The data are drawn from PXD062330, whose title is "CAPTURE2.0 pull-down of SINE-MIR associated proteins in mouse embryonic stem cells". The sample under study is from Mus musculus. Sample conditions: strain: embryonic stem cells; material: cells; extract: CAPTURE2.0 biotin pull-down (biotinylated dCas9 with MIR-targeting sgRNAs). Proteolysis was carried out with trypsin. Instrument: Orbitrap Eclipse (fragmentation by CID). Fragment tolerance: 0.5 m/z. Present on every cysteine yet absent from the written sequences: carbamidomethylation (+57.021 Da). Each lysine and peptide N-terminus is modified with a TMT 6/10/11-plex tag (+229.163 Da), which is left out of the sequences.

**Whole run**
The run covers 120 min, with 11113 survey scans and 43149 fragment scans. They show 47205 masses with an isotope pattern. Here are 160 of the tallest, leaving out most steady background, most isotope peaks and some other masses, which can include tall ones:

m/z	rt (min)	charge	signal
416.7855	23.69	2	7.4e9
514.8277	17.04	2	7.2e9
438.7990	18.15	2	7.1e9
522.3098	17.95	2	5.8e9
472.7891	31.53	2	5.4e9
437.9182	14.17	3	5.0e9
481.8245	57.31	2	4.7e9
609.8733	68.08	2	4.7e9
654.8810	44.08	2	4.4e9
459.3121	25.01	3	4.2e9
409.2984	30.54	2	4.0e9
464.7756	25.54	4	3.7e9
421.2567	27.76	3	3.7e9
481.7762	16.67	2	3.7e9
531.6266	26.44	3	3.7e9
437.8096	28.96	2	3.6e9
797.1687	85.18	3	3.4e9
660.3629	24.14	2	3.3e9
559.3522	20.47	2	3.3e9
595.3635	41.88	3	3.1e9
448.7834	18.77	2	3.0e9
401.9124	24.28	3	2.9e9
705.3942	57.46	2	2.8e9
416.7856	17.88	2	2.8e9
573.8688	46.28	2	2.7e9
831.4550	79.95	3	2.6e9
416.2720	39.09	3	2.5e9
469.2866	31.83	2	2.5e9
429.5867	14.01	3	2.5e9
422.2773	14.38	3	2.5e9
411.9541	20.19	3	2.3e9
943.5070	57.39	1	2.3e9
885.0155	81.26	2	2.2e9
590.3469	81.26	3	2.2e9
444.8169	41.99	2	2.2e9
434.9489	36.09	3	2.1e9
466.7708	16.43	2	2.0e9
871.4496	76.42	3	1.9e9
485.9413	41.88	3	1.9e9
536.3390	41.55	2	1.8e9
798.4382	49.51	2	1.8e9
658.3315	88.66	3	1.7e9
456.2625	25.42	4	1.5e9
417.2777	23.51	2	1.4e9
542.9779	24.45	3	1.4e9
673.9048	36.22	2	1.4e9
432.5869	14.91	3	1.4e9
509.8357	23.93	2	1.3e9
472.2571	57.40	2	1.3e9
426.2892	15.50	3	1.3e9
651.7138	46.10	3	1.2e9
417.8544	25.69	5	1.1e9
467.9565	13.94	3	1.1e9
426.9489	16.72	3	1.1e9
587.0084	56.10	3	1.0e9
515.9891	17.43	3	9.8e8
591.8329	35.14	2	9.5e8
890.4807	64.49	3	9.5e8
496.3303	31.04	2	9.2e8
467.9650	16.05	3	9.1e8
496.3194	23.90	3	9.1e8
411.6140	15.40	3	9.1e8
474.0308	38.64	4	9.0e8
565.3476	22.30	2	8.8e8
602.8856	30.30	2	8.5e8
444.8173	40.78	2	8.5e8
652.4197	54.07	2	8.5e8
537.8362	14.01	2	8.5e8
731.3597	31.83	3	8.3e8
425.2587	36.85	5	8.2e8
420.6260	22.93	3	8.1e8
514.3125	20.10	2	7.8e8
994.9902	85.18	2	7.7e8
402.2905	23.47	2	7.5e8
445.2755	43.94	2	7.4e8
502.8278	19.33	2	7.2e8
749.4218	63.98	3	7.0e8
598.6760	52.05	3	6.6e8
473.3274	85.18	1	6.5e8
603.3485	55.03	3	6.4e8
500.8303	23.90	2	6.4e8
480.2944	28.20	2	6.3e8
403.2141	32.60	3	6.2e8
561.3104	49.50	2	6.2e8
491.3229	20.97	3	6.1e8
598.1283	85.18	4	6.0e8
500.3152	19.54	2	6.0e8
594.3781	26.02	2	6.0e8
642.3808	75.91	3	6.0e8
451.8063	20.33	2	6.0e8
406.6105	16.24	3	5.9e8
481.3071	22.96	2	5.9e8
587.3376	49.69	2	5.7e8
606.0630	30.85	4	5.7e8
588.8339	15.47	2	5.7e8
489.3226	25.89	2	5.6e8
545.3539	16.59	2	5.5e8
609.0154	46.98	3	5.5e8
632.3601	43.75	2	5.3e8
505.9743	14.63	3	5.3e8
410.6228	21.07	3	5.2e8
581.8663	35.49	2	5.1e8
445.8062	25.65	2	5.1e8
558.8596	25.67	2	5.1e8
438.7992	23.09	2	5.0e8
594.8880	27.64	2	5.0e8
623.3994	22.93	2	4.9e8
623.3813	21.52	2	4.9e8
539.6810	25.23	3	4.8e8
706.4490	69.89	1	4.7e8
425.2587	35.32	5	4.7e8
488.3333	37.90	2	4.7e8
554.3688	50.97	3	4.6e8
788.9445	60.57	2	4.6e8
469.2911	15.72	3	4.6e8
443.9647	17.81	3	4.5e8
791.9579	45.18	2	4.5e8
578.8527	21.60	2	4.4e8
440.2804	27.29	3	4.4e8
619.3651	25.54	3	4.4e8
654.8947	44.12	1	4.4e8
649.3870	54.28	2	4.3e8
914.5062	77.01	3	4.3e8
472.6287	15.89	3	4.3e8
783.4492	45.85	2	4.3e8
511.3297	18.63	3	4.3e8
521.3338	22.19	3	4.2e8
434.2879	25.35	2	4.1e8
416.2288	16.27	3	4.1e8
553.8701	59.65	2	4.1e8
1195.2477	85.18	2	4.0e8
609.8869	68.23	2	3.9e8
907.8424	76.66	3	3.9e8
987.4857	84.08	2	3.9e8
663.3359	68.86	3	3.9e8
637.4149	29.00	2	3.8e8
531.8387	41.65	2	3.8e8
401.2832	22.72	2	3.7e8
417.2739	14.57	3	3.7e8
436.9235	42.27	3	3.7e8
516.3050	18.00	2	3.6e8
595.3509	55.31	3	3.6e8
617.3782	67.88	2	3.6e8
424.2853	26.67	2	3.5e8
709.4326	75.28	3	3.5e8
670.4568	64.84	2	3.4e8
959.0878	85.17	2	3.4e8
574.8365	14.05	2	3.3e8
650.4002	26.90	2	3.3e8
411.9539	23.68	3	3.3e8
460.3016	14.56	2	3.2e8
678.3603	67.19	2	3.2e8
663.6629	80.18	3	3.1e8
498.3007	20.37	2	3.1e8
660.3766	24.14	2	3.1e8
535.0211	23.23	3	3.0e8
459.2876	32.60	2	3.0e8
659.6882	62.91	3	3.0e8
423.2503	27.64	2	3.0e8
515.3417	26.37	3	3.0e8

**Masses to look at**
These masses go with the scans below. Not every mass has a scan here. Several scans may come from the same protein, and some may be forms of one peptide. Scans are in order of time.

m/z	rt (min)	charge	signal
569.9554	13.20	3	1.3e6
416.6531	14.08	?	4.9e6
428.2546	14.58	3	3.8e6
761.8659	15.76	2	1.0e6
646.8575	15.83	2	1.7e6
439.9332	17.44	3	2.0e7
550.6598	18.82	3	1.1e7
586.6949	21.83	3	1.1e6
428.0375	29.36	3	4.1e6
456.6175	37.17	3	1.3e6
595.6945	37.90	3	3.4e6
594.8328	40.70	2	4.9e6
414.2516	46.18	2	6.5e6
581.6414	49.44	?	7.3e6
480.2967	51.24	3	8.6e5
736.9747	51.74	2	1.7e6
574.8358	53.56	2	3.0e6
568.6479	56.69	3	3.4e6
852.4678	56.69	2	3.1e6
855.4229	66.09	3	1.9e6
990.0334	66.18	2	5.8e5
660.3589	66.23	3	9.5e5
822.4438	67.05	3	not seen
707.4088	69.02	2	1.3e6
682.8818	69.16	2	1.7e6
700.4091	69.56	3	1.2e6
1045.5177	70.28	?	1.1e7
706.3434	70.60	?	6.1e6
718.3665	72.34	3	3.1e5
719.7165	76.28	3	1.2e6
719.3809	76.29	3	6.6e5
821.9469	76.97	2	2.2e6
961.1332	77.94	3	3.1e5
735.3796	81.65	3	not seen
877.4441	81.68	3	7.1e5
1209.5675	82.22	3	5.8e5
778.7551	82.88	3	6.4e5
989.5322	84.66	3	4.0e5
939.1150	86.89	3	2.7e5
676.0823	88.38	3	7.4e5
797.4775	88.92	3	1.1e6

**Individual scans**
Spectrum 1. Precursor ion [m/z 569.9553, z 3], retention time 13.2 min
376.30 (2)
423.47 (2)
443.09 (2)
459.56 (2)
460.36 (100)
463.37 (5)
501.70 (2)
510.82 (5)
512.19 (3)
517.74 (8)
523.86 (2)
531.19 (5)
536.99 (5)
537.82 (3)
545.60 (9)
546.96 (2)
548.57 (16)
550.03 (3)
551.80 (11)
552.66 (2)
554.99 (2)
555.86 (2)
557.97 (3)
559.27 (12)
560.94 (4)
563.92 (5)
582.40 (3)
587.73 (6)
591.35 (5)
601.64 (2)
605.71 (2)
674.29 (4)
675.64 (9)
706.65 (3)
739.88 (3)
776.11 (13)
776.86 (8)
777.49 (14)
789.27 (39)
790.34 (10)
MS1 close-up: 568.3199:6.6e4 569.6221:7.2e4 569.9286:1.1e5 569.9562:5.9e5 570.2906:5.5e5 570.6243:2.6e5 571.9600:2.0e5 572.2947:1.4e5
Hits:
#1 EGEEDGRDQSK	firm
From: Metastasis-associated protein MTA1 (Mta1, Q8K4B0)
Peaks accounted for: 376.30 y1 | 460.36 y6++ | 463.37 y2 | 559.27 b8++ | 582.40 y8++ | 591.35 y3 | 674.29 b4 | 675.64 y10++ | 789.27 b5 | 790.34 b5 M+1

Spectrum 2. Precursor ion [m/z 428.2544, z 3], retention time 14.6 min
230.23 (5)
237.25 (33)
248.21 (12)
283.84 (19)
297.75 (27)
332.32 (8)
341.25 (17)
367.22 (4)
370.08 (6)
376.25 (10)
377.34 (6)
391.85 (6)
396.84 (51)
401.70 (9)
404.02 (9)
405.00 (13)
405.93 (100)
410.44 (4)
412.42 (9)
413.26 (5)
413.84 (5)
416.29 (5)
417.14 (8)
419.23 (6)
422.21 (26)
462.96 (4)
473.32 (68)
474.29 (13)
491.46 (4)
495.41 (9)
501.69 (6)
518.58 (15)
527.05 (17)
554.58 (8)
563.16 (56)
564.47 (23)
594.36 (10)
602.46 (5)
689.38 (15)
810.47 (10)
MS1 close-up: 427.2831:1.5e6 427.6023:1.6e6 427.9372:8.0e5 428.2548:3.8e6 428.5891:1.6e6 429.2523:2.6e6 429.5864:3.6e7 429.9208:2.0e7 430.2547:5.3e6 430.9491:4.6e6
Hits:
#1 HQVSEPK	firm
From: DNA (cytosine-5)-methyltransferase 1 (Dnmt1, P13864)
Peaks accounted for: 237.25 y2++ | 248.21 b2++ | 297.75 b3++ | 332.32 b4-H2O++ | 341.25 b4++ | 367.22 b1 | 376.25 y1 | 396.84 b5-H2O++ | 405.93 b5++ | 422.21 parent-H2O+++ | 473.32 y2 | 474.29 y2 M+1 | 495.41 b2 | 594.36 b3 | 602.46 y3 | 689.38 y4 | 810.47 b5

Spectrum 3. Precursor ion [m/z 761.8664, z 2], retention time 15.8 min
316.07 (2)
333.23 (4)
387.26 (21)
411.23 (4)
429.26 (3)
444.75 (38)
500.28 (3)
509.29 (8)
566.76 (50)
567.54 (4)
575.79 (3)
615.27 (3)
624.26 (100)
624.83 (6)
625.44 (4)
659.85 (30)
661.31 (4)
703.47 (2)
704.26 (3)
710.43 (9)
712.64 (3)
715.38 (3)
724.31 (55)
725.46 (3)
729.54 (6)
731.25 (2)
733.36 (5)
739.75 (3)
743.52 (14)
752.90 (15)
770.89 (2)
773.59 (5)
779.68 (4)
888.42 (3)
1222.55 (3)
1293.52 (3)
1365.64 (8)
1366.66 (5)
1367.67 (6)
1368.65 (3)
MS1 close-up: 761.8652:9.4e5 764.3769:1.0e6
Hits:
#1 AKDDEDDAEG	firm
From: UPF0688 protein C1orf174 homolog (Q80WR5)
Peaks accounted for: 566.76 b6++ | 624.26 b7++ | 659.85 b8++ | 724.31 b9++ | 752.90 parent-H2O++ | 773.59 b3 | 888.42 b4 | 1222.55 y9

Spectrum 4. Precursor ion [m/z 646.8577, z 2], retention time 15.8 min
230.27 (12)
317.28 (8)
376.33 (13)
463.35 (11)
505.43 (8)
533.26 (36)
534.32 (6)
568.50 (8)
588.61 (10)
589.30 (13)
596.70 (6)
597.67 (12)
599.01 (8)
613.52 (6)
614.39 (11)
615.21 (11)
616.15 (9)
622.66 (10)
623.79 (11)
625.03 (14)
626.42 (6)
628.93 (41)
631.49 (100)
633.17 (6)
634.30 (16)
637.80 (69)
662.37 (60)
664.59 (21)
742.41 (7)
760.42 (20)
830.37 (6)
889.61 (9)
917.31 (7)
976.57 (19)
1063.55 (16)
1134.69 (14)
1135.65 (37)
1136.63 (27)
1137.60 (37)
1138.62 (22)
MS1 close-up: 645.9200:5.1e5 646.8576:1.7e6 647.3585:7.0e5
Hits:
#1 SSEEPASK	firm
From: Zinc finger protein 512B (Zfp512b, B7ZCR6)
Peaks accounted for: 317.28 b1 | 376.33 y1 | 463.35 y2 | 505.43 a3 | 533.26 b3 | 613.52 y4-H2O | 614.39 y4-NH3 | 631.49 y4 | 637.80 parent-H2O++ | 662.37 b4 | 760.42 y5 | 830.37 b6 | 889.61 y6 | 917.31 b7 | 976.57 y7

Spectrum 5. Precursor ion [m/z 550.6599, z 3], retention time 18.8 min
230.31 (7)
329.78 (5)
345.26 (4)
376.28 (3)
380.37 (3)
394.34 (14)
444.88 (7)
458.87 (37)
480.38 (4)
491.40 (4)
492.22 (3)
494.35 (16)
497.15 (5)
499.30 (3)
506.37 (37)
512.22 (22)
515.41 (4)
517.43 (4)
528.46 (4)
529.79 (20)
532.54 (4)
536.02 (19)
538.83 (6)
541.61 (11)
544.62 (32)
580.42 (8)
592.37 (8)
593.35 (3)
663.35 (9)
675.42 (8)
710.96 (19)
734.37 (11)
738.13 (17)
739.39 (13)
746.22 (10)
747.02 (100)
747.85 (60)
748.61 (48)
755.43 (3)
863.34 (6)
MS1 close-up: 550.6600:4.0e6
Hits:
#1 AKEEAATKD	firm
From: DNA (cytosine-5)-methyltransferase 1 (Dnmt1, P13864)
Peaks accounted for: 329.78 b2++ | 394.34 b3++ | 458.87 b4++ | 491.40 y2 | 494.35 b5++ | 506.37 b8+++ | 529.79 b6++ | 544.62 parent-H2O+++ | 580.42 b7++ | 592.37 y3 | 593.35 y3 M+1 | 663.35 y4 | 675.42 y8++ | 734.37 y5 | 863.34 y6

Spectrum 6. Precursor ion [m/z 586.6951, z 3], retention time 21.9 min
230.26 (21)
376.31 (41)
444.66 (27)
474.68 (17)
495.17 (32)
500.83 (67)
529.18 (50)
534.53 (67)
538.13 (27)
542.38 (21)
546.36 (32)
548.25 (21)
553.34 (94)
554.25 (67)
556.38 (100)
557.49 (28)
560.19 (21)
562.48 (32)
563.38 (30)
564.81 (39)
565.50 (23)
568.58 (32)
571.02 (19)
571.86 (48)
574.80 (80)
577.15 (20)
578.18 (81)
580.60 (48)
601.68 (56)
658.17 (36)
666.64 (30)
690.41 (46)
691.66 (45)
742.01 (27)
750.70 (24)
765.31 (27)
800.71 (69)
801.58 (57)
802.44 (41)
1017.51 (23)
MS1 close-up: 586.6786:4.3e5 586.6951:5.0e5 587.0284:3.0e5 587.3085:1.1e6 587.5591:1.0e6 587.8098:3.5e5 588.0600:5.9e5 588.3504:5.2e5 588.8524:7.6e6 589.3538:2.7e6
Hits: no reliable match

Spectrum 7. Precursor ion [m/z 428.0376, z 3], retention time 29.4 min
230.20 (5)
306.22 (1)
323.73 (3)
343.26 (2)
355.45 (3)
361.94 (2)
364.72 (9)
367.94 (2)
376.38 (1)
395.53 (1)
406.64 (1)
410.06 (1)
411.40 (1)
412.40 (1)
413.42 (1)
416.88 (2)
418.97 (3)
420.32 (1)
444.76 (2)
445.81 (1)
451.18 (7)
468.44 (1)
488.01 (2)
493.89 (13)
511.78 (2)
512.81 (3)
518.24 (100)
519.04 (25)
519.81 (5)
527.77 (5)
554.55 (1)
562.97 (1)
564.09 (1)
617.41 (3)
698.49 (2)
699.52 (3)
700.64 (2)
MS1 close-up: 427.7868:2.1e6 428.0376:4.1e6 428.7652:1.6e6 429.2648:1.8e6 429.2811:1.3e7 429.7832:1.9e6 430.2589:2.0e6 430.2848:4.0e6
Hits: not identified

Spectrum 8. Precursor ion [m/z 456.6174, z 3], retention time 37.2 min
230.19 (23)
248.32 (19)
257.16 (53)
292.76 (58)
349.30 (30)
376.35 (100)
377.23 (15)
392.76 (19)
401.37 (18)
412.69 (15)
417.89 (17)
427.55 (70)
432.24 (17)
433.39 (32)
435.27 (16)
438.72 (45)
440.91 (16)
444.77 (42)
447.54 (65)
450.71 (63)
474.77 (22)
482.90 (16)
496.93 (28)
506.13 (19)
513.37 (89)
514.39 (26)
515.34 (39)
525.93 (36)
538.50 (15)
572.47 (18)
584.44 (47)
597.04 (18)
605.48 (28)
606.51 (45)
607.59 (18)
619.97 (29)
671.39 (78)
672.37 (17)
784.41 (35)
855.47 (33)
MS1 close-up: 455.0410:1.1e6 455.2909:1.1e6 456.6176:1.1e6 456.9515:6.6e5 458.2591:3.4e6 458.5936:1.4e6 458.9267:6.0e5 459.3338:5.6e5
Hits:
#1 LGDGVIAHK	firm
From: DNA (cytosine-5)-methyltransferase 1 (Dnmt1, P13864)
Peaks accounted for: 257.16 y2++ | 292.76 y3++ | 349.30 y4++ | 376.35 y1 | 377.23 y1 M+1 | 392.76 b6++ | 427.55 y6++ | 450.71 parent-H2O+++ | 496.93 b8++ | 513.37 y2 | 514.39 y2 M+1 | 515.34 b3 | 572.47 b4 | 584.44 y3 | 671.39 b5 | 672.37 b5 M+1 | 784.41 b6 | 855.47 b7

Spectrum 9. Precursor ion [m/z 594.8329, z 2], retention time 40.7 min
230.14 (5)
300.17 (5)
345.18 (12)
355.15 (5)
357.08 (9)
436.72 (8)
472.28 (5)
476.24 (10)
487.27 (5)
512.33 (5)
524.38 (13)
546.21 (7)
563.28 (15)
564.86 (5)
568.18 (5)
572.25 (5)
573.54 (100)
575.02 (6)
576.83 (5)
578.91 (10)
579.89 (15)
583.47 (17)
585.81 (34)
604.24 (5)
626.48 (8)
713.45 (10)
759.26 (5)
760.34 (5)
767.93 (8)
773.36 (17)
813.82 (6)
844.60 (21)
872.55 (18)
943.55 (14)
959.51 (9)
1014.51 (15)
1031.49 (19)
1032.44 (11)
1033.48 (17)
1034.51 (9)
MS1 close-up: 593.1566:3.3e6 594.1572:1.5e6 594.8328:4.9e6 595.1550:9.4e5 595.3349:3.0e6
Hits:
#1 DMSPLVAAR	firm
From: DNA (cytosine-5)-methyltransferase 1 (Dnmt1, P13864)
Peaks accounted for: 300.17 y3-NH3 | 345.18 b1 | 476.24 b2 | 512.33 y5-NH3 | 546.21 b3-NH3 | 563.28 b3 | 585.81 parent-H2O++ | 626.48 y6 | 713.45 y7 | 773.36 b5 | 844.60 y8 | 872.55 b6 | 943.55 b7 | 1014.51 b8

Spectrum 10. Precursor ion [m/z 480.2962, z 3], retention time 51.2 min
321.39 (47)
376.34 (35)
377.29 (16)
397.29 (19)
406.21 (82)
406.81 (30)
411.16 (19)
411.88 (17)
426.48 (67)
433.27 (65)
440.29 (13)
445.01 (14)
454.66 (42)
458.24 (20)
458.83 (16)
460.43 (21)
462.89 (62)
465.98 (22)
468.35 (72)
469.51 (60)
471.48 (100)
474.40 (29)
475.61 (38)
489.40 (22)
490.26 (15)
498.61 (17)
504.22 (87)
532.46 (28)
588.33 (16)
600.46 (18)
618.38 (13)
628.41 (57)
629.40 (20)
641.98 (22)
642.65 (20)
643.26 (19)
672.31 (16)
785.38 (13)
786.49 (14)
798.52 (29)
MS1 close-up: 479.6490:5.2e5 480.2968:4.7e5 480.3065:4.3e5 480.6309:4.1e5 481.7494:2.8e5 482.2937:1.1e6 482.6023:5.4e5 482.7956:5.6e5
Hits:
#1 GLLDLGHAGK	good
From: Germinal-center associated nuclear protein (Mcm3ap, Q9WUU9)
Peaks accounted for: 321.39 y4++ | 376.34 y1 | 406.21 y6++ | 433.27 y2 | 468.35 b7++ | 474.40 parent-H2O+++ | 504.22 y3 or b8++ | 532.46 b9++ | 600.46 a4 | 628.41 b4 | 629.40 b4 M+1 | 798.52 b6

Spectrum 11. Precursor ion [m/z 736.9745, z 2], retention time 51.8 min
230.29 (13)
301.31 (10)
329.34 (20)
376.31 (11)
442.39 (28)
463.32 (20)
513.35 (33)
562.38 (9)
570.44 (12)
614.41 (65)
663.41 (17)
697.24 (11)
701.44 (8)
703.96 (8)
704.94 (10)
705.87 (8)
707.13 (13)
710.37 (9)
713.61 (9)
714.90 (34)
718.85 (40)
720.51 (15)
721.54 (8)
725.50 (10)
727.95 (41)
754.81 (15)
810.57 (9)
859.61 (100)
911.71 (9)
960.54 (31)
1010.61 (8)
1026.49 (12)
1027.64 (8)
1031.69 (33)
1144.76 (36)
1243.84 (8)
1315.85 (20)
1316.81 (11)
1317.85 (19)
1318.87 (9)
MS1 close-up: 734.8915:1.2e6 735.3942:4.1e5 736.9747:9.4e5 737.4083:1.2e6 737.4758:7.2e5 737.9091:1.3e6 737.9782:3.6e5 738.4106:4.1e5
Hits:
#1 VLATPVTVSK	firm
From: Zinc finger protein 512B (Zfp512b, B7ZCR6)
Peaks accounted for: 301.31 a1 | 329.34 b1 | 376.31 y1 | 442.39 b2 | 463.32 y2 | 513.35 b3 | 562.38 y3 | 614.41 b4 | 663.41 y4 | 727.95 parent-H2O++ | 810.57 b6 | 859.61 y6 | 911.71 b7 | 960.54 y7 | 1010.61 b8 | 1031.69 y8 | 1144.76 y9

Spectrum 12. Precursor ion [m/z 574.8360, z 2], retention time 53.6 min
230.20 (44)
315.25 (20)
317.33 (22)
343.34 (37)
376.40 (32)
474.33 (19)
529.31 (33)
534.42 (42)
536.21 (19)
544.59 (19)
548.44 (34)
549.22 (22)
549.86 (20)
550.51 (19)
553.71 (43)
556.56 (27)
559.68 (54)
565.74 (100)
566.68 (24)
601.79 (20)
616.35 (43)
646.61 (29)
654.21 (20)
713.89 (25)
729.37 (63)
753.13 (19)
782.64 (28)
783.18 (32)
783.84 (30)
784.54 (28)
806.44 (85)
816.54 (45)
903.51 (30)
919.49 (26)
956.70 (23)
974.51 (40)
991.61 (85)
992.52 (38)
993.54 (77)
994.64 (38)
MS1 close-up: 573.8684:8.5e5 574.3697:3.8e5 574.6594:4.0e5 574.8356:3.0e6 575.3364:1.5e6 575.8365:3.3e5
Hits:
#1 LCLLSSAR	firm
From: DNA (cytosine-5)-methyltransferase 1 (Dnmt1, P13864)
Peaks accounted for: 315.25 a1 or y3-H2O | 343.34 b1 | 565.74 parent-H2O++ | 616.35 b3 | 646.61 y6 | 729.37 b4 | 806.44 y7 | 816.54 b5 | 903.51 b6 | 974.51 b7

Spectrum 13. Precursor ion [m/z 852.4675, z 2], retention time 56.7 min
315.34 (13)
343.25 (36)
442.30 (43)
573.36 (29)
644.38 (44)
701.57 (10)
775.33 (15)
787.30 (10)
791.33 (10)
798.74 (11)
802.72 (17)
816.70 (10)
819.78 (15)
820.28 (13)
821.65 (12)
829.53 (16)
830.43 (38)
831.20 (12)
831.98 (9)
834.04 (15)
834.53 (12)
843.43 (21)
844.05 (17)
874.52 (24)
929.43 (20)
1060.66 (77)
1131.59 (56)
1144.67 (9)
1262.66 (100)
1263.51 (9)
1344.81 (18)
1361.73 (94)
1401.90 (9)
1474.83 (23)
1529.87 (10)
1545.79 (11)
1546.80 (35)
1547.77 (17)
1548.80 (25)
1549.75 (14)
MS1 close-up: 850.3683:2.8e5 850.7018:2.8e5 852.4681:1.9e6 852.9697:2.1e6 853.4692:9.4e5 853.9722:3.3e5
Hits:
#1 LVMAGEVTNSLGQR	firm
From: DNA (cytosine-5)-methyltransferase 1 (Dnmt1, P13864)
Peaks accounted for: 315.34 a1 | 343.25 b1 | 442.30 b2 | 573.36 b3 | 644.38 b4 | 701.57 b5 | 775.33 y7 | 830.43 b6 | 843.43 parent-H2O++ | 874.52 y8 | 929.43 b7 | 1060.66 y10 | 1131.59 y11 | 1144.67 b9 | 1262.66 y12 | 1263.51 y12 M+1 | 1344.81 b11 | 1361.73 y13 | 1401.90 b12 | 1529.87 b13

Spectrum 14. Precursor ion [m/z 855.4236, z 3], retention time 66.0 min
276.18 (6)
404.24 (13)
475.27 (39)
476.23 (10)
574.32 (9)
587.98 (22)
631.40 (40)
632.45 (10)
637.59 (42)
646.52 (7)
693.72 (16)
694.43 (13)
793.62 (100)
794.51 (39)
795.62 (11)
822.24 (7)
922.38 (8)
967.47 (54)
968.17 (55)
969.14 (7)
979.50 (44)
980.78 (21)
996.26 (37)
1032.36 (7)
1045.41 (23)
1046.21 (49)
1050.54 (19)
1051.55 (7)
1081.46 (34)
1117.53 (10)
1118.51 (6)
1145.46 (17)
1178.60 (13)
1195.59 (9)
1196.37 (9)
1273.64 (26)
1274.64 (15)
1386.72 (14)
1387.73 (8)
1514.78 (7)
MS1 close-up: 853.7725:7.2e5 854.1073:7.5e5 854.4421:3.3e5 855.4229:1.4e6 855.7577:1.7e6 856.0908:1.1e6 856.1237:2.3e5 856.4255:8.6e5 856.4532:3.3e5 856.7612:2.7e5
Hits:
#1 MGYQCTFGVLQAGQYGVAQTR	firm
From: DNA (cytosine-5)-methyltransferase 1 (Dnmt1, P13864)
Peaks accounted for: 276.18 y2 | 404.24 y3 | 475.27 y4 | 476.23 y4 M+1 | 574.32 y5 | 587.98 b8++ | 631.40 y6 | 632.45 y6 M+1 | 637.59 y12-H2O++ or b9++ | 646.52 y12++ | 693.72 b10++ | 793.62 b12++ | 822.24 b13++ | 922.38 y8 | 967.47 b15++ | 979.50 y9 | 996.26 b16++ | 1045.41 b17++ | 1050.54 y10 | 1051.55 y10 M+1 | 1081.46 b18++ | 1117.53 b7 | 1118.51 b7 M+1 | 1145.46 b19++ | 1178.60 y11 | 1195.59 b20++ | 1273.64 b9 | 1274.64 b9 M+1 | 1386.72 b10 | 1387.73 b10 M+1 | 1514.78 b11

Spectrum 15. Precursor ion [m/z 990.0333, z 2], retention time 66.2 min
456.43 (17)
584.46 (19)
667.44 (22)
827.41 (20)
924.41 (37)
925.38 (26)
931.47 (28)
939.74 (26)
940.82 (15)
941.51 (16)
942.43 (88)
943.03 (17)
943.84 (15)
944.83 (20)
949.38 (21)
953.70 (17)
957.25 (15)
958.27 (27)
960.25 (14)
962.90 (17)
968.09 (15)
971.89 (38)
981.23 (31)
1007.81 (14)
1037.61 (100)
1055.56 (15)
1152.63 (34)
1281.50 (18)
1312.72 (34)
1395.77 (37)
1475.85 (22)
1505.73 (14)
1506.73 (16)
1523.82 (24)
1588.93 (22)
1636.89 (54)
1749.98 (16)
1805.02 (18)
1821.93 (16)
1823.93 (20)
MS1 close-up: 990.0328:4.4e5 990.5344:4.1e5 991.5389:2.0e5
Hits:
#1 LLQNEDLGTVYLSER	firm
From: Pre-rRNA-processing protein TSR1 homolog (Tsr1, Q5SWD9)
Peaks accounted for: 456.43 b2 | 584.46 b3 | 667.44 y5 | 827.41 b5 | 924.41 y8 | 925.38 y8 M+1 | 942.43 b6 | 981.23 parent-H2O++ | 1037.61 y9 | 1055.56 b7 | 1152.63 y10 | 1312.72 b10 | 1395.77 y12 | 1475.85 b11 | 1505.73 y13-H2O | 1506.73 y13-NH3 | 1523.82 y13 | 1588.93 b12 | 1636.89 y14 | 1805.02 b14

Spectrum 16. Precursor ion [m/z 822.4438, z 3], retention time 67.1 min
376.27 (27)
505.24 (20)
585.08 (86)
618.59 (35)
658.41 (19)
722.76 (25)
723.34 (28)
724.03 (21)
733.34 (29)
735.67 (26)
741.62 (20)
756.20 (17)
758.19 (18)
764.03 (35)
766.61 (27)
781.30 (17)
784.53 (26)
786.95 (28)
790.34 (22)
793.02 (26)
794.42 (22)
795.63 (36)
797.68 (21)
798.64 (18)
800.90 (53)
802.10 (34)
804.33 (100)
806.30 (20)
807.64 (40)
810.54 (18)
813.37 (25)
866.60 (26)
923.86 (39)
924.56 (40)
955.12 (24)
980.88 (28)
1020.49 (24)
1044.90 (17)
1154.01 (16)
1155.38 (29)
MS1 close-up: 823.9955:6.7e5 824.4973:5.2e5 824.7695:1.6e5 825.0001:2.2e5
Hits: not identified

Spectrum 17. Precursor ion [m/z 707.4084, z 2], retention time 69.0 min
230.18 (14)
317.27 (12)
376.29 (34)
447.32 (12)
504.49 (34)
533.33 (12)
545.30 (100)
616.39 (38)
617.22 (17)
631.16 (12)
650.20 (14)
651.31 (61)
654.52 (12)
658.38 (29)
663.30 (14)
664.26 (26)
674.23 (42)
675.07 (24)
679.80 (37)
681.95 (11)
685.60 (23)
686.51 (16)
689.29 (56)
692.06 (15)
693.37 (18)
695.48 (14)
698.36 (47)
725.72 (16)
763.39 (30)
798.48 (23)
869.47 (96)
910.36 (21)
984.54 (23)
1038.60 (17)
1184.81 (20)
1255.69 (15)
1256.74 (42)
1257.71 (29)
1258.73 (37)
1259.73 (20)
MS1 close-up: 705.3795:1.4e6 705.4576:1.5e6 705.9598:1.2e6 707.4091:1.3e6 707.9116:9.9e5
Hits:
#1 SIDAFFGAK	firm
From: Ribonuclease H2 subunit B (Rnaseh2b, Q80ZV0)
Peaks accounted for: 317.27 b1 | 376.29 y1 | 447.32 y2 | 504.49 y3 | 545.30 b3 | 616.39 b4 | 617.22 b4 M+1 | 651.31 y4 | 698.36 parent-H2O++ | 763.39 b5 | 798.48 y5 | 869.47 y6 | 910.36 b6 | 984.54 y7 | 1038.60 b8

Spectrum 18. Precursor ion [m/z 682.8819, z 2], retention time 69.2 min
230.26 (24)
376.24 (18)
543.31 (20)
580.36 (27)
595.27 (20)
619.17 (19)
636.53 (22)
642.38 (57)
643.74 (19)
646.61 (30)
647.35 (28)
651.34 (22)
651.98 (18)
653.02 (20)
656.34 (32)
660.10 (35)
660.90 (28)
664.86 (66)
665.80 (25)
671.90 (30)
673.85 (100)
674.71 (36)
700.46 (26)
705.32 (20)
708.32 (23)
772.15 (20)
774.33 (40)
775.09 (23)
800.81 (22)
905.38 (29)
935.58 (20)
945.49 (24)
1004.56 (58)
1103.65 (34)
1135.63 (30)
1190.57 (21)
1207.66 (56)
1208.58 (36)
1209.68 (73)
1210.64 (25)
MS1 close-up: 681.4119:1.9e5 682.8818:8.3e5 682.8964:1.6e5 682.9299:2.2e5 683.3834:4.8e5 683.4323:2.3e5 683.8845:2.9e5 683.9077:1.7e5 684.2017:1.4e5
Hits:
#1 MSVLNMVVSR	firm
From: Pre-rRNA-processing protein TSR1 homolog (Tsr1, Q5SWD9)
Peaks accounted for: 642.38 b4-H2O | 660.10 b4 | 673.85 parent-H2O++ | 705.32 y6 | 774.33 b5 | 905.38 b6 | 1004.56 y9 | 1103.65 b8 | 1190.57 b9

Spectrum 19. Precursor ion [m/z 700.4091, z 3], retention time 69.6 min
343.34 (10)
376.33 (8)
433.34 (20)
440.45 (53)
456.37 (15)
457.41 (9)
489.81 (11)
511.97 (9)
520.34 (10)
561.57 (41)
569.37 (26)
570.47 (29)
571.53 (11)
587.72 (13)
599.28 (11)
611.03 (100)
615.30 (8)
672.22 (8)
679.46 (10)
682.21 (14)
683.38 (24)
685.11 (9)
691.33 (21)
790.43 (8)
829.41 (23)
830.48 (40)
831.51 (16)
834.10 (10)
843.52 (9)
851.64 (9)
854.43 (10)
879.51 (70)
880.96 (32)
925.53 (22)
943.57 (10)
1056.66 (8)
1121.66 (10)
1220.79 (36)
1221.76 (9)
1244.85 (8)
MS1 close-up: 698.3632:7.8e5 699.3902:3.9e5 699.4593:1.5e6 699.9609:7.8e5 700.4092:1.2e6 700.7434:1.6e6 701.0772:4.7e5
Hits:
#1 LLDPGEAPVVPVYSGK	firm
From: NFATC2-interacting protein (Nfatc2ip, O09130)
Peaks accounted for: 343.34 b1 | 376.33 y1 | 433.34 y2 | 440.45 y6++ | 456.37 b2 | 489.81 y7++ | 511.97 b8++ | 520.34 y3 | 561.57 b9++ | 587.72 y9++ | 611.03 b10++ | 683.38 y4 | 790.43 b13++ | 834.10 b14++ | 854.43 b6 | 879.51 y6 | 925.53 b7 | 1121.66 b9 | 1220.79 b10 | 1221.76 b10 M+1

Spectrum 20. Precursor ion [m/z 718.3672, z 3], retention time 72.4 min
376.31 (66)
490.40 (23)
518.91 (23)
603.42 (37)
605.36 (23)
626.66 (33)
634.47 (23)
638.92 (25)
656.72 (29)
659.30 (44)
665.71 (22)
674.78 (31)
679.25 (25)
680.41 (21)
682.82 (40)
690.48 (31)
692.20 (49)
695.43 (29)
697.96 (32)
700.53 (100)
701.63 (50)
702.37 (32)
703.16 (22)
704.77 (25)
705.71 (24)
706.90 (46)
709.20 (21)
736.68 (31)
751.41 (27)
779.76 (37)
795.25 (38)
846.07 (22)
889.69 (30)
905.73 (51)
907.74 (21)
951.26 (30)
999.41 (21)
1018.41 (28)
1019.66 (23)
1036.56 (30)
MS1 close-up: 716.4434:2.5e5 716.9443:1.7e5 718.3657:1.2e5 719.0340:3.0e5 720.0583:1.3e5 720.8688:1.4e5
Hits:
#1 LYASDQEVLDMHSFLR	good
From: Protein PML (Pml, Q60953)
Peaks accounted for: 518.91 b7++ | 659.30 y5 | 682.82 b10++ | 751.41 a5 | 905.73 y15++ or y7 | 1018.41 y8 or b7-H2O | 1036.56 b7

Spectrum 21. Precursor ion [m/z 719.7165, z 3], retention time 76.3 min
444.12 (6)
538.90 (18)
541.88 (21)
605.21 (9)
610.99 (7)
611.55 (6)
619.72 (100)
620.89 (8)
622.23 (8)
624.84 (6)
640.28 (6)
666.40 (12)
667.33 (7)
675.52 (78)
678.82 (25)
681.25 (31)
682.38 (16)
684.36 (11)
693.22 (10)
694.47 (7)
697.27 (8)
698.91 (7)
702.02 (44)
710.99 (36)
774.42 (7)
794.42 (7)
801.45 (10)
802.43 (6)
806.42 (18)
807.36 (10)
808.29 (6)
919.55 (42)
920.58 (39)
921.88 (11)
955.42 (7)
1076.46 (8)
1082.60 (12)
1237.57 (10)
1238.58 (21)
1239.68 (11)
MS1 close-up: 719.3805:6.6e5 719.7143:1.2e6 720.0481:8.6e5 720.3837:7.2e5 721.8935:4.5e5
Hits: unassigned

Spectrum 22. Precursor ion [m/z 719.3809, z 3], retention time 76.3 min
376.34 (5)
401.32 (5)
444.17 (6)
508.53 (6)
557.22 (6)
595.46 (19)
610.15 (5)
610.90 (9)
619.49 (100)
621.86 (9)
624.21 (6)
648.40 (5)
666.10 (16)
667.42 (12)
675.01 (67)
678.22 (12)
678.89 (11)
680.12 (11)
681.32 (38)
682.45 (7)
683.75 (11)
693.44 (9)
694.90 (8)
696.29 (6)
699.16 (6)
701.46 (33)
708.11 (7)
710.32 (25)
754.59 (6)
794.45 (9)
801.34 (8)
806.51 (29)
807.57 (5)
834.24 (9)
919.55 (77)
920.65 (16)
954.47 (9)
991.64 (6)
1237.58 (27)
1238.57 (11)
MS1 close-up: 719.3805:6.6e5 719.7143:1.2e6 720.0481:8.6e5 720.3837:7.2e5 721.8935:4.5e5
Hits:
#1 QFSTLIPWCLPHTGNR	good
From: DNA (cytosine-5)-methyltransferase 1 (Dnmt1, P13864)
Peaks accounted for: 619.49 y10++ | 681.32 y6 | 682.45 y6 M+1 | 693.44 b4 | 794.45 y7 | 806.51 b5 | 807.57 b5 M+1 | 919.55 b6 | 920.65 b6 M+1 | 954.47 y8 | 991.64 b15++ | 1237.58 y10 | 1238.57 y10 M+1

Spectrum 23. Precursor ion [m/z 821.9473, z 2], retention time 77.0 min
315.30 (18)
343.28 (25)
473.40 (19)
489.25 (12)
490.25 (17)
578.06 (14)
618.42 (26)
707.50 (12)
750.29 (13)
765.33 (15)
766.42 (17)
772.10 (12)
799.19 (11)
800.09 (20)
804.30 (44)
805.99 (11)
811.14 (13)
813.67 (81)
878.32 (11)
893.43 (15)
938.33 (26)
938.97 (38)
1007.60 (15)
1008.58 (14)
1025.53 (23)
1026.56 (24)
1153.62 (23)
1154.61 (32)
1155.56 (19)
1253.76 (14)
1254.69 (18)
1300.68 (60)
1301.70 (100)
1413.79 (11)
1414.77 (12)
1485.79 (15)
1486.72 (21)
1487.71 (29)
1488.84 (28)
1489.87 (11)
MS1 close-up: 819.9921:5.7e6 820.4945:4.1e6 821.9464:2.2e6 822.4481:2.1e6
Hits:
#1 IFQFQNFVNTR	firm
From: Pre-rRNA-processing protein TSR1 homolog (Tsr1, Q5SWD9)
Peaks accounted for: 315.30 a1 | 343.28 b1 | 489.25 y4 | 490.25 b2 | 618.42 b3 | 750.29 y6 | 765.33 b4 | 878.32 y7 | 893.43 b5 | 1007.60 b6 | 1025.53 y8 | 1153.62 y9 | 1154.61 b7 | 1155.56 b7 M+1 | 1253.76 b8 | 1300.68 y10

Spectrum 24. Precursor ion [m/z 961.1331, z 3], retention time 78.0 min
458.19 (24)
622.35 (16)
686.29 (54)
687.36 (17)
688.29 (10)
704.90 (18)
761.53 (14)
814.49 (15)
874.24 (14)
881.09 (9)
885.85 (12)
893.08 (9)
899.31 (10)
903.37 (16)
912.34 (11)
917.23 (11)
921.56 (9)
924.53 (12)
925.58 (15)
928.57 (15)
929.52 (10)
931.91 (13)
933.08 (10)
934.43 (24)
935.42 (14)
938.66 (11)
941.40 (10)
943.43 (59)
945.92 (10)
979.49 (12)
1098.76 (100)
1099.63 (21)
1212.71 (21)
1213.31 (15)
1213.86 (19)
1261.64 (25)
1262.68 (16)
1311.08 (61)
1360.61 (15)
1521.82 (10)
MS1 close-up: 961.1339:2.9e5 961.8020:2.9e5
Hits:
#1 ASVLQMDSSIFLDDDSNQPMPVSR	good
From: UPF0688 protein C1orf174 homolog (Q80WR5)
Peaks accounted for: 458.19 y4 | 686.29 y6 | 687.36 y6 M+1 | 761.53 b12++ | 814.49 y7 | 928.57 y8 | 929.52 y8 M+1 | 934.43 b15++ | 1098.76 b18++ | 1212.71 b20++ | 1261.64 b10 | 1262.68 b10 M+1 | 1311.08 b22++ | 1360.61 y12 | 1521.82 b12

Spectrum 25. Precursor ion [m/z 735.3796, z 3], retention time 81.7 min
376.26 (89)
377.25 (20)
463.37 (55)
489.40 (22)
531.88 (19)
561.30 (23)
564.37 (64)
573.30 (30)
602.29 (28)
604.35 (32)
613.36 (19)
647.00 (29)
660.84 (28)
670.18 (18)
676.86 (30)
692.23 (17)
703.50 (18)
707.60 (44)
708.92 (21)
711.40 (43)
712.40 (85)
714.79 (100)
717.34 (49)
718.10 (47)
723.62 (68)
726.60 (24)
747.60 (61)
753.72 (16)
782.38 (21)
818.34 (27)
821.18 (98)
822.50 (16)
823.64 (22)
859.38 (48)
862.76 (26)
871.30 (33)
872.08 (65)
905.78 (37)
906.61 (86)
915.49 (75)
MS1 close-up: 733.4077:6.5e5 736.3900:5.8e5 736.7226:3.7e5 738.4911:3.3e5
Hits:
#1 LAFPCPFCEAAFTSK	firm
From: Zinc finger protein 512B (Zfp512b, B7ZCR6)
Peaks accounted for: 376.26 y1 | 377.25 y1 M+1 | 463.37 y2 | 531.88 b7++ | 561.30 b3 | 564.37 y3 | 711.40 y4 | 747.60 b11++ | 782.38 y5 | 818.34 b5 | 821.18 b12++ | 822.50 y12++ | 871.30 b13++ | 915.49 b6

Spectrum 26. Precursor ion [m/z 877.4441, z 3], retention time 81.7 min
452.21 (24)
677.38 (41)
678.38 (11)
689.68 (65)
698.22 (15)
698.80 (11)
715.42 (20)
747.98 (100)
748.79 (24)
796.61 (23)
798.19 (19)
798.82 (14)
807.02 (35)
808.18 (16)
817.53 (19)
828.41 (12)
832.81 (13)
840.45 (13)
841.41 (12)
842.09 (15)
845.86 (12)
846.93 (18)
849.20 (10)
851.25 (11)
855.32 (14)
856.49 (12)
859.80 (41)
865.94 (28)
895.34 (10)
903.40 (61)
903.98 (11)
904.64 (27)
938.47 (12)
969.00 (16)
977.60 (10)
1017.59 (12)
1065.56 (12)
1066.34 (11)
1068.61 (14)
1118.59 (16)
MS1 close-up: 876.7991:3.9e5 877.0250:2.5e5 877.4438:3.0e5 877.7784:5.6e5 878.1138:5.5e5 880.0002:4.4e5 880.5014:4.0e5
Hits:
#1 LEWDGFFSTTVTNPEPM[Oxidation]GK	good
From: DNA (cytosine-5)-methyltransferase 1 (Dnmt1, P13864)
Peaks accounted for: 452.21 y6++ | 677.38 y4 | 678.38 y4 M+1 | 747.98 b11-H2O++ | 903.40 y6 | 903.98 b14-H2O++ | 977.60 b15++ or b6 | 1017.59 y7 | 1118.59 y8

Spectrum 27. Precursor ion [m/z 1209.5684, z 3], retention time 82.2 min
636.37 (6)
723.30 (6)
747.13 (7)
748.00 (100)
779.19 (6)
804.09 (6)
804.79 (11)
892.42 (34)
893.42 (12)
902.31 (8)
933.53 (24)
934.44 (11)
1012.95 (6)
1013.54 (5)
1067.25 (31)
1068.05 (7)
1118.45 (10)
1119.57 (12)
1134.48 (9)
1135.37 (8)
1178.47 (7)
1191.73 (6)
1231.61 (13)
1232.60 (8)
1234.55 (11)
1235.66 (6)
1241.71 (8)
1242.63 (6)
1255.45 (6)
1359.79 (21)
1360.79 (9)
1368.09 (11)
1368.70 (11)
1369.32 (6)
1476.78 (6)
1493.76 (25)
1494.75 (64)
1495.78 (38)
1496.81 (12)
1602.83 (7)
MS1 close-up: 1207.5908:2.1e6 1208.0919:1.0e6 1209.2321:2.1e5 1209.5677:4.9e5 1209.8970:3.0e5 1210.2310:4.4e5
Hits:
#1 DTMSDLPEIQNGASNSEIPYN[Deamidated]GEPLSWFQR with an M+1 precursor	fair
#2 DTMSDLPEIQN[Deamidated]GASNSEIPYNGEPLSWFQR with an M+1 precursor	speculative
From: DNA (cytosine-5)-methyltransferase 1 (Dnmt1, P13864)
Peaks accounted for under the best match: 636.37 y4 | 723.30 y5 | 748.00 y12++ | 892.42 b6 | 893.42 b6 M+1 | 902.31 b15++ | 933.53 y7 | 934.44 y7 M+1 | 1012.95 y17++ | 1118.45 b8 | 1119.57 y9 | 1134.48 y20++ | 1231.61 b9 | 1232.60 b9 M+1 | 1234.55 y10 | 1235.66 y10 M+1 | 1359.79 b10 | 1360.79 b10 M+1 | 1368.09 y24++ | 1476.78 y12-H2O | 1494.75 y12

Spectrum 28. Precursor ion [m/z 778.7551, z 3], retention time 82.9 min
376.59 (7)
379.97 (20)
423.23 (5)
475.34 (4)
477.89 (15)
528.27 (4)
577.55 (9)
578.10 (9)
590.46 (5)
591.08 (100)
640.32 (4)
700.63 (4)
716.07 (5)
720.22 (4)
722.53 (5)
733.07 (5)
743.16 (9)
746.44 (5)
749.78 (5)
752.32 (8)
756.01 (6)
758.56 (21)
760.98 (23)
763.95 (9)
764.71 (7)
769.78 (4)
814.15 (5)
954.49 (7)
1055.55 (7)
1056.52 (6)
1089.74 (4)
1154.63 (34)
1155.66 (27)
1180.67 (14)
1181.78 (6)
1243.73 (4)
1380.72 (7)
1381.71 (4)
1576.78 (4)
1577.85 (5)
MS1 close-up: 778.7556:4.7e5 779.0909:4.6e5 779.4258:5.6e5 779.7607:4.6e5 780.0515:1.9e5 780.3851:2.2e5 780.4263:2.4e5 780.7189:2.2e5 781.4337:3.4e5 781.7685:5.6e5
Hits:
#1 WTYDPYVPEPVPWVK	good
From: Pre-rRNA-processing protein TSR1 homolog (Tsr1, Q5SWD9)
Peaks accounted for: 379.97 y4++ | 475.34 y2 | 477.89 y6++ | 528.27 b6++ | 578.10 b7++ | 591.08 y8++ | 640.32 y9++ | 758.56 y4 | 1055.55 b6 | 1056.52 b6 M+1 | 1154.63 b7 | 1155.66 b7 M+1 | 1180.67 y8 | 1181.78 y8 M+1 | 1380.72 b9 | 1381.71 b9 M+1 | 1576.78 b11 | 1577.85 b11 M+1

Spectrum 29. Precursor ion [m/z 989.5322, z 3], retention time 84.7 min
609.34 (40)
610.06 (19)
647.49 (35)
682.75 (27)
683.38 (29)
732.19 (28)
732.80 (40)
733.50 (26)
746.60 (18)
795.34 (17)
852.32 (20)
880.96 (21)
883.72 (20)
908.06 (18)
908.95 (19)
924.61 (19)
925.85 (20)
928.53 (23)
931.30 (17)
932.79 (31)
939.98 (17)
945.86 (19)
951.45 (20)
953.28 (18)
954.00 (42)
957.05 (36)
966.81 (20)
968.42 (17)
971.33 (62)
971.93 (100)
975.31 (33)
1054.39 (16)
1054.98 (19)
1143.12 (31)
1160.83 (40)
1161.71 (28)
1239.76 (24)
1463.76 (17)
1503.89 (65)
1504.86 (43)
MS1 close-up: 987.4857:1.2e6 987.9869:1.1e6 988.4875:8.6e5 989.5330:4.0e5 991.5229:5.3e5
Hits:
#1 AYLFAHVADFVPSEESDLVGTLK	firm
From: Pre-rRNA-processing protein TSR1 homolog (Tsr1, Q5SWD9)
Peaks accounted for: 609.34 b9++ | 647.49 y4 | 732.80 b11++ | 746.60 y5 | 795.34 b5 | 932.79 b6 or y15++ | 968.42 y16++ | 1054.98 b17++ | 1160.83 b19++ | 1239.76 b21++ | 1463.76 b11 | 1503.89 y12 | 1504.86 y12 M+1

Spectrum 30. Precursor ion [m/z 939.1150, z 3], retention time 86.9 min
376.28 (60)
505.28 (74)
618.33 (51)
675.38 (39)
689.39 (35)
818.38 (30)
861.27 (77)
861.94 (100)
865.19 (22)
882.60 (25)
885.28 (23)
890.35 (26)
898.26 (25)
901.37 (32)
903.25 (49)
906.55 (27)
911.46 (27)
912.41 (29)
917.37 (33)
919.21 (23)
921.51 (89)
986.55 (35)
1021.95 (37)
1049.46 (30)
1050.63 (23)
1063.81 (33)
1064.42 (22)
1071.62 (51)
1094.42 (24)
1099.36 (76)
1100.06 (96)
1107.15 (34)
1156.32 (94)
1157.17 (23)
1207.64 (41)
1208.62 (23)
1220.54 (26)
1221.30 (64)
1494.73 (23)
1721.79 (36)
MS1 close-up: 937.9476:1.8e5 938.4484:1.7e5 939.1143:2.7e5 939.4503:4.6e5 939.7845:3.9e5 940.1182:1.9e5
Hits:
#1 DEMEEWSASEANLFEEALEK	good
From: Metastasis-associated protein MTA1 (Mta1, Q8K4B0)
Peaks accounted for: 376.28 y1 | 505.28 y2 | 618.33 y3 | 689.39 y4 | 818.38 y5 | 861.27 b13++ | 1049.46 b6 | 1050.63 b6 M+1 | 1063.81 b16++ | 1094.42 y7 | 1099.36 b17++ | 1156.32 b18++ | 1207.64 y8 | 1208.62 y8 M+1 | 1220.54 b19++ | 1494.73 b11 | 1721.79 b13

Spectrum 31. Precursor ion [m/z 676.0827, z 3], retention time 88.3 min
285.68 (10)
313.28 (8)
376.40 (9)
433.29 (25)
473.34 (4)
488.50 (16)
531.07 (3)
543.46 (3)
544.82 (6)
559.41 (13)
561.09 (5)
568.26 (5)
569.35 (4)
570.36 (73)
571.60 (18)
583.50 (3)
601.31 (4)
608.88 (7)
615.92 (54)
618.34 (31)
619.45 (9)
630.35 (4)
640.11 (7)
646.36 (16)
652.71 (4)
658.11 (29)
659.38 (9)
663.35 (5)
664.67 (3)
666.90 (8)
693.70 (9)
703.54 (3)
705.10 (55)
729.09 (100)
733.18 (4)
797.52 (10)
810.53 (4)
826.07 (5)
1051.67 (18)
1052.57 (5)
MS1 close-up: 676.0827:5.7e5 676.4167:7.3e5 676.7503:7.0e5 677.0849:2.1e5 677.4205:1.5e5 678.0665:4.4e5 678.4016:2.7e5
Hits:
#1 DLLGTSGLMLLLPPK	good
From: Germinal-center associated nuclear protein (Mcm3ap, Q9WUU9)
Peaks accounted for: 285.68 y3++ | 376.40 y1 | 473.34 y2 | 543.46 a3 | 559.41 b9++ | 570.36 y3 | 615.92 b10++ | 826.07 b14++

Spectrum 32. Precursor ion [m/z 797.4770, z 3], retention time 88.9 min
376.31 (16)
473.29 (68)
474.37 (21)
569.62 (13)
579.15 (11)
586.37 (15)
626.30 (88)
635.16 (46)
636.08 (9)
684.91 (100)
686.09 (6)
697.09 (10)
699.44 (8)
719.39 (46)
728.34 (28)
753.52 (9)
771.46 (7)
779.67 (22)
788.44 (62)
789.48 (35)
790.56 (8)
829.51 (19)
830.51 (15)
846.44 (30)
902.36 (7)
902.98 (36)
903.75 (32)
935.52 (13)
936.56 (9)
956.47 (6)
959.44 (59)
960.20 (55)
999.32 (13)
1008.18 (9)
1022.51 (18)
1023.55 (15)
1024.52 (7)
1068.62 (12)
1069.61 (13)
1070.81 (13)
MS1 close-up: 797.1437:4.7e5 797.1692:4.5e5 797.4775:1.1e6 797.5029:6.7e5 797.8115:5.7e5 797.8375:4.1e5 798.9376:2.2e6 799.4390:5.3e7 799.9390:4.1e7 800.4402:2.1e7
Hits:
#1 LPLYLPQTLVSFPDSIK with an M+1 precursor	good
From: Germinal-center associated nuclear protein (Mcm3ap, Q9WUU9)
Peaks accounted for: 376.31 y1 | 635.16 b9++ | 684.91 b10++ | 728.34 b11++ | 771.46 y5-NH3 | 788.44 y5 | 789.48 y5 M+1 | 829.51 b5 | 935.52 y6 | 936.56 y6 M+1 | 1022.51 y7 | 1023.55 y7 M+1

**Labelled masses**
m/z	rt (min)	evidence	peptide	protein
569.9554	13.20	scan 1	EGEEDGRDQSK	Mta1
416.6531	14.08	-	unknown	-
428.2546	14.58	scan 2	HQVSEPK	Dnmt1
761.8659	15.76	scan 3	AKDDEDDAEG	UPF0688 protein C1orf174 homolog (Q80WR5)
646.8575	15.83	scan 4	SSEEPASK	Zfp512b
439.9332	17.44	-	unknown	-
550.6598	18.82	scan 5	AKEEAATKD	Dnmt1
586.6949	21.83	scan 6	unknown	-
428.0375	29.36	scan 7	unknown	-
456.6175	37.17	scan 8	LGDGVIAHK	Dnmt1
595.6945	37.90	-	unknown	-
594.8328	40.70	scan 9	DMSPLVAAR	Dnmt1
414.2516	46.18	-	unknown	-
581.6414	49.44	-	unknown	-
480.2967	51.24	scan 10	GLLDLGHAGK	Mcm3ap
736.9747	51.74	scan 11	VLATPVTVSK	Zfp512b
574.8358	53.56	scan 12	LCLLSSAR	Dnmt1
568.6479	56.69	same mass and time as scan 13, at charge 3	LVMAGEVTNSLGQR	Dnmt1
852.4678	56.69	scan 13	LVMAGEVTNSLGQR	Dnmt1
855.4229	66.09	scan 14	MGYQCTFGVLQAGQYGVAQTR	Dnmt1
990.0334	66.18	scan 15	LLQNEDLGTVYLSER	Tsr1
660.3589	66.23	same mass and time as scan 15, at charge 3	LLQNEDLGTVYLSER	Tsr1
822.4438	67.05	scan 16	unknown	-
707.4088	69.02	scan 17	SIDAFFGAK	Rnaseh2b
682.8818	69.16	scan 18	MSVLNMVVSR	Tsr1
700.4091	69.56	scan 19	LLDPGEAPVVPVYSGK	Nfatc2ip
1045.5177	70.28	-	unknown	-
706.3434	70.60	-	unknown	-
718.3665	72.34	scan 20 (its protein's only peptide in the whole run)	LYASDQEVLDMHSFLR	Pml (rests on one peptide)
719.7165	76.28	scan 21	unknown	-
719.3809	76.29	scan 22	QFSTLIPWCLPHTGNR	Dnmt1
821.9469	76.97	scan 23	IFQFQNFVNTR	Tsr1
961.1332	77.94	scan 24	ASVLQMDSSIFLDDDSNQPMPVSR	UPF0688 protein C1orf174 homolog (Q80WR5)
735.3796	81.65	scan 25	LAFPCPFCEAAFTSK	Zfp512b
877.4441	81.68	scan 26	LEWDGFFSTTVTNPEPM[Oxidation]GK	Dnmt1
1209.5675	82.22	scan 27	DTMSDLPEIQNGASNSEIPYN[Deamidated]GEPLSWFQR with an M+1 precursor (uncertain)	Dnmt1
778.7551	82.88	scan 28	WTYDPYVPEPVPWVK	Tsr1
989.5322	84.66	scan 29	AYLFAHVADFVPSEESDLVGTLK	Tsr1
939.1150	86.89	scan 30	DEMEEWSASEANLFEEALEK	Mta1
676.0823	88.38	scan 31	DLLGTSGLMLLLPPK	Mcm3ap
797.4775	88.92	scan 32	LPLYLPQTLVSFPDSIK with an M+1 precursor	Mcm3ap

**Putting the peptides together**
- Scans 1 and 30: 2 peptides of Metastasis-associated protein MTA1 (Mta1, Q8K4B0). These scans cover residues 183-193 and 283-302 of its 715 residues.
- Scans 2, 5, 8, 9, 12, 13, 14, 22, 26 and 27: 10 peptides of DNA (cytosine-5)-methyltransferase 1 (Dnmt1, P13864). These scans cover residues 1125-1131, 1200-1213, 1293-1313, 1372-1401, 1419-1427, 1449-1457, 1493-1508, 1519-1537, 1596-1603 and 1612-1620 of its 1620 residues.
- Scans 3 and 24: 2 peptides of UPF0688 protein C1orf174 homolog (Q80WR5). These scans cover residues 165-188 and 221-230 of its 230 residues.
- Scans 4, 11 and 25: 3 peptides of Zinc finger protein 512B (Zfp512b, B7ZCR6). These scans cover residues 139-153, 450-459 and 829-836 of its 869 residues.
- Scans 10, 31 and 32: 3 peptides of Germinal-center associated nuclear protein (Mcm3ap, Q9WUU9). These scans cover residues 1287-1296, 1441-1455 and 1891-1907 of its 1971 residues.
- Scans 15, 18, 23, 28 and 29: 5 peptides of Pre-rRNA-processing protein TSR1 homolog (Tsr1, Q5SWD9). These scans cover residues 102-116, 251-273, 526-536, 590-599 and 776-790 of its 803 residues.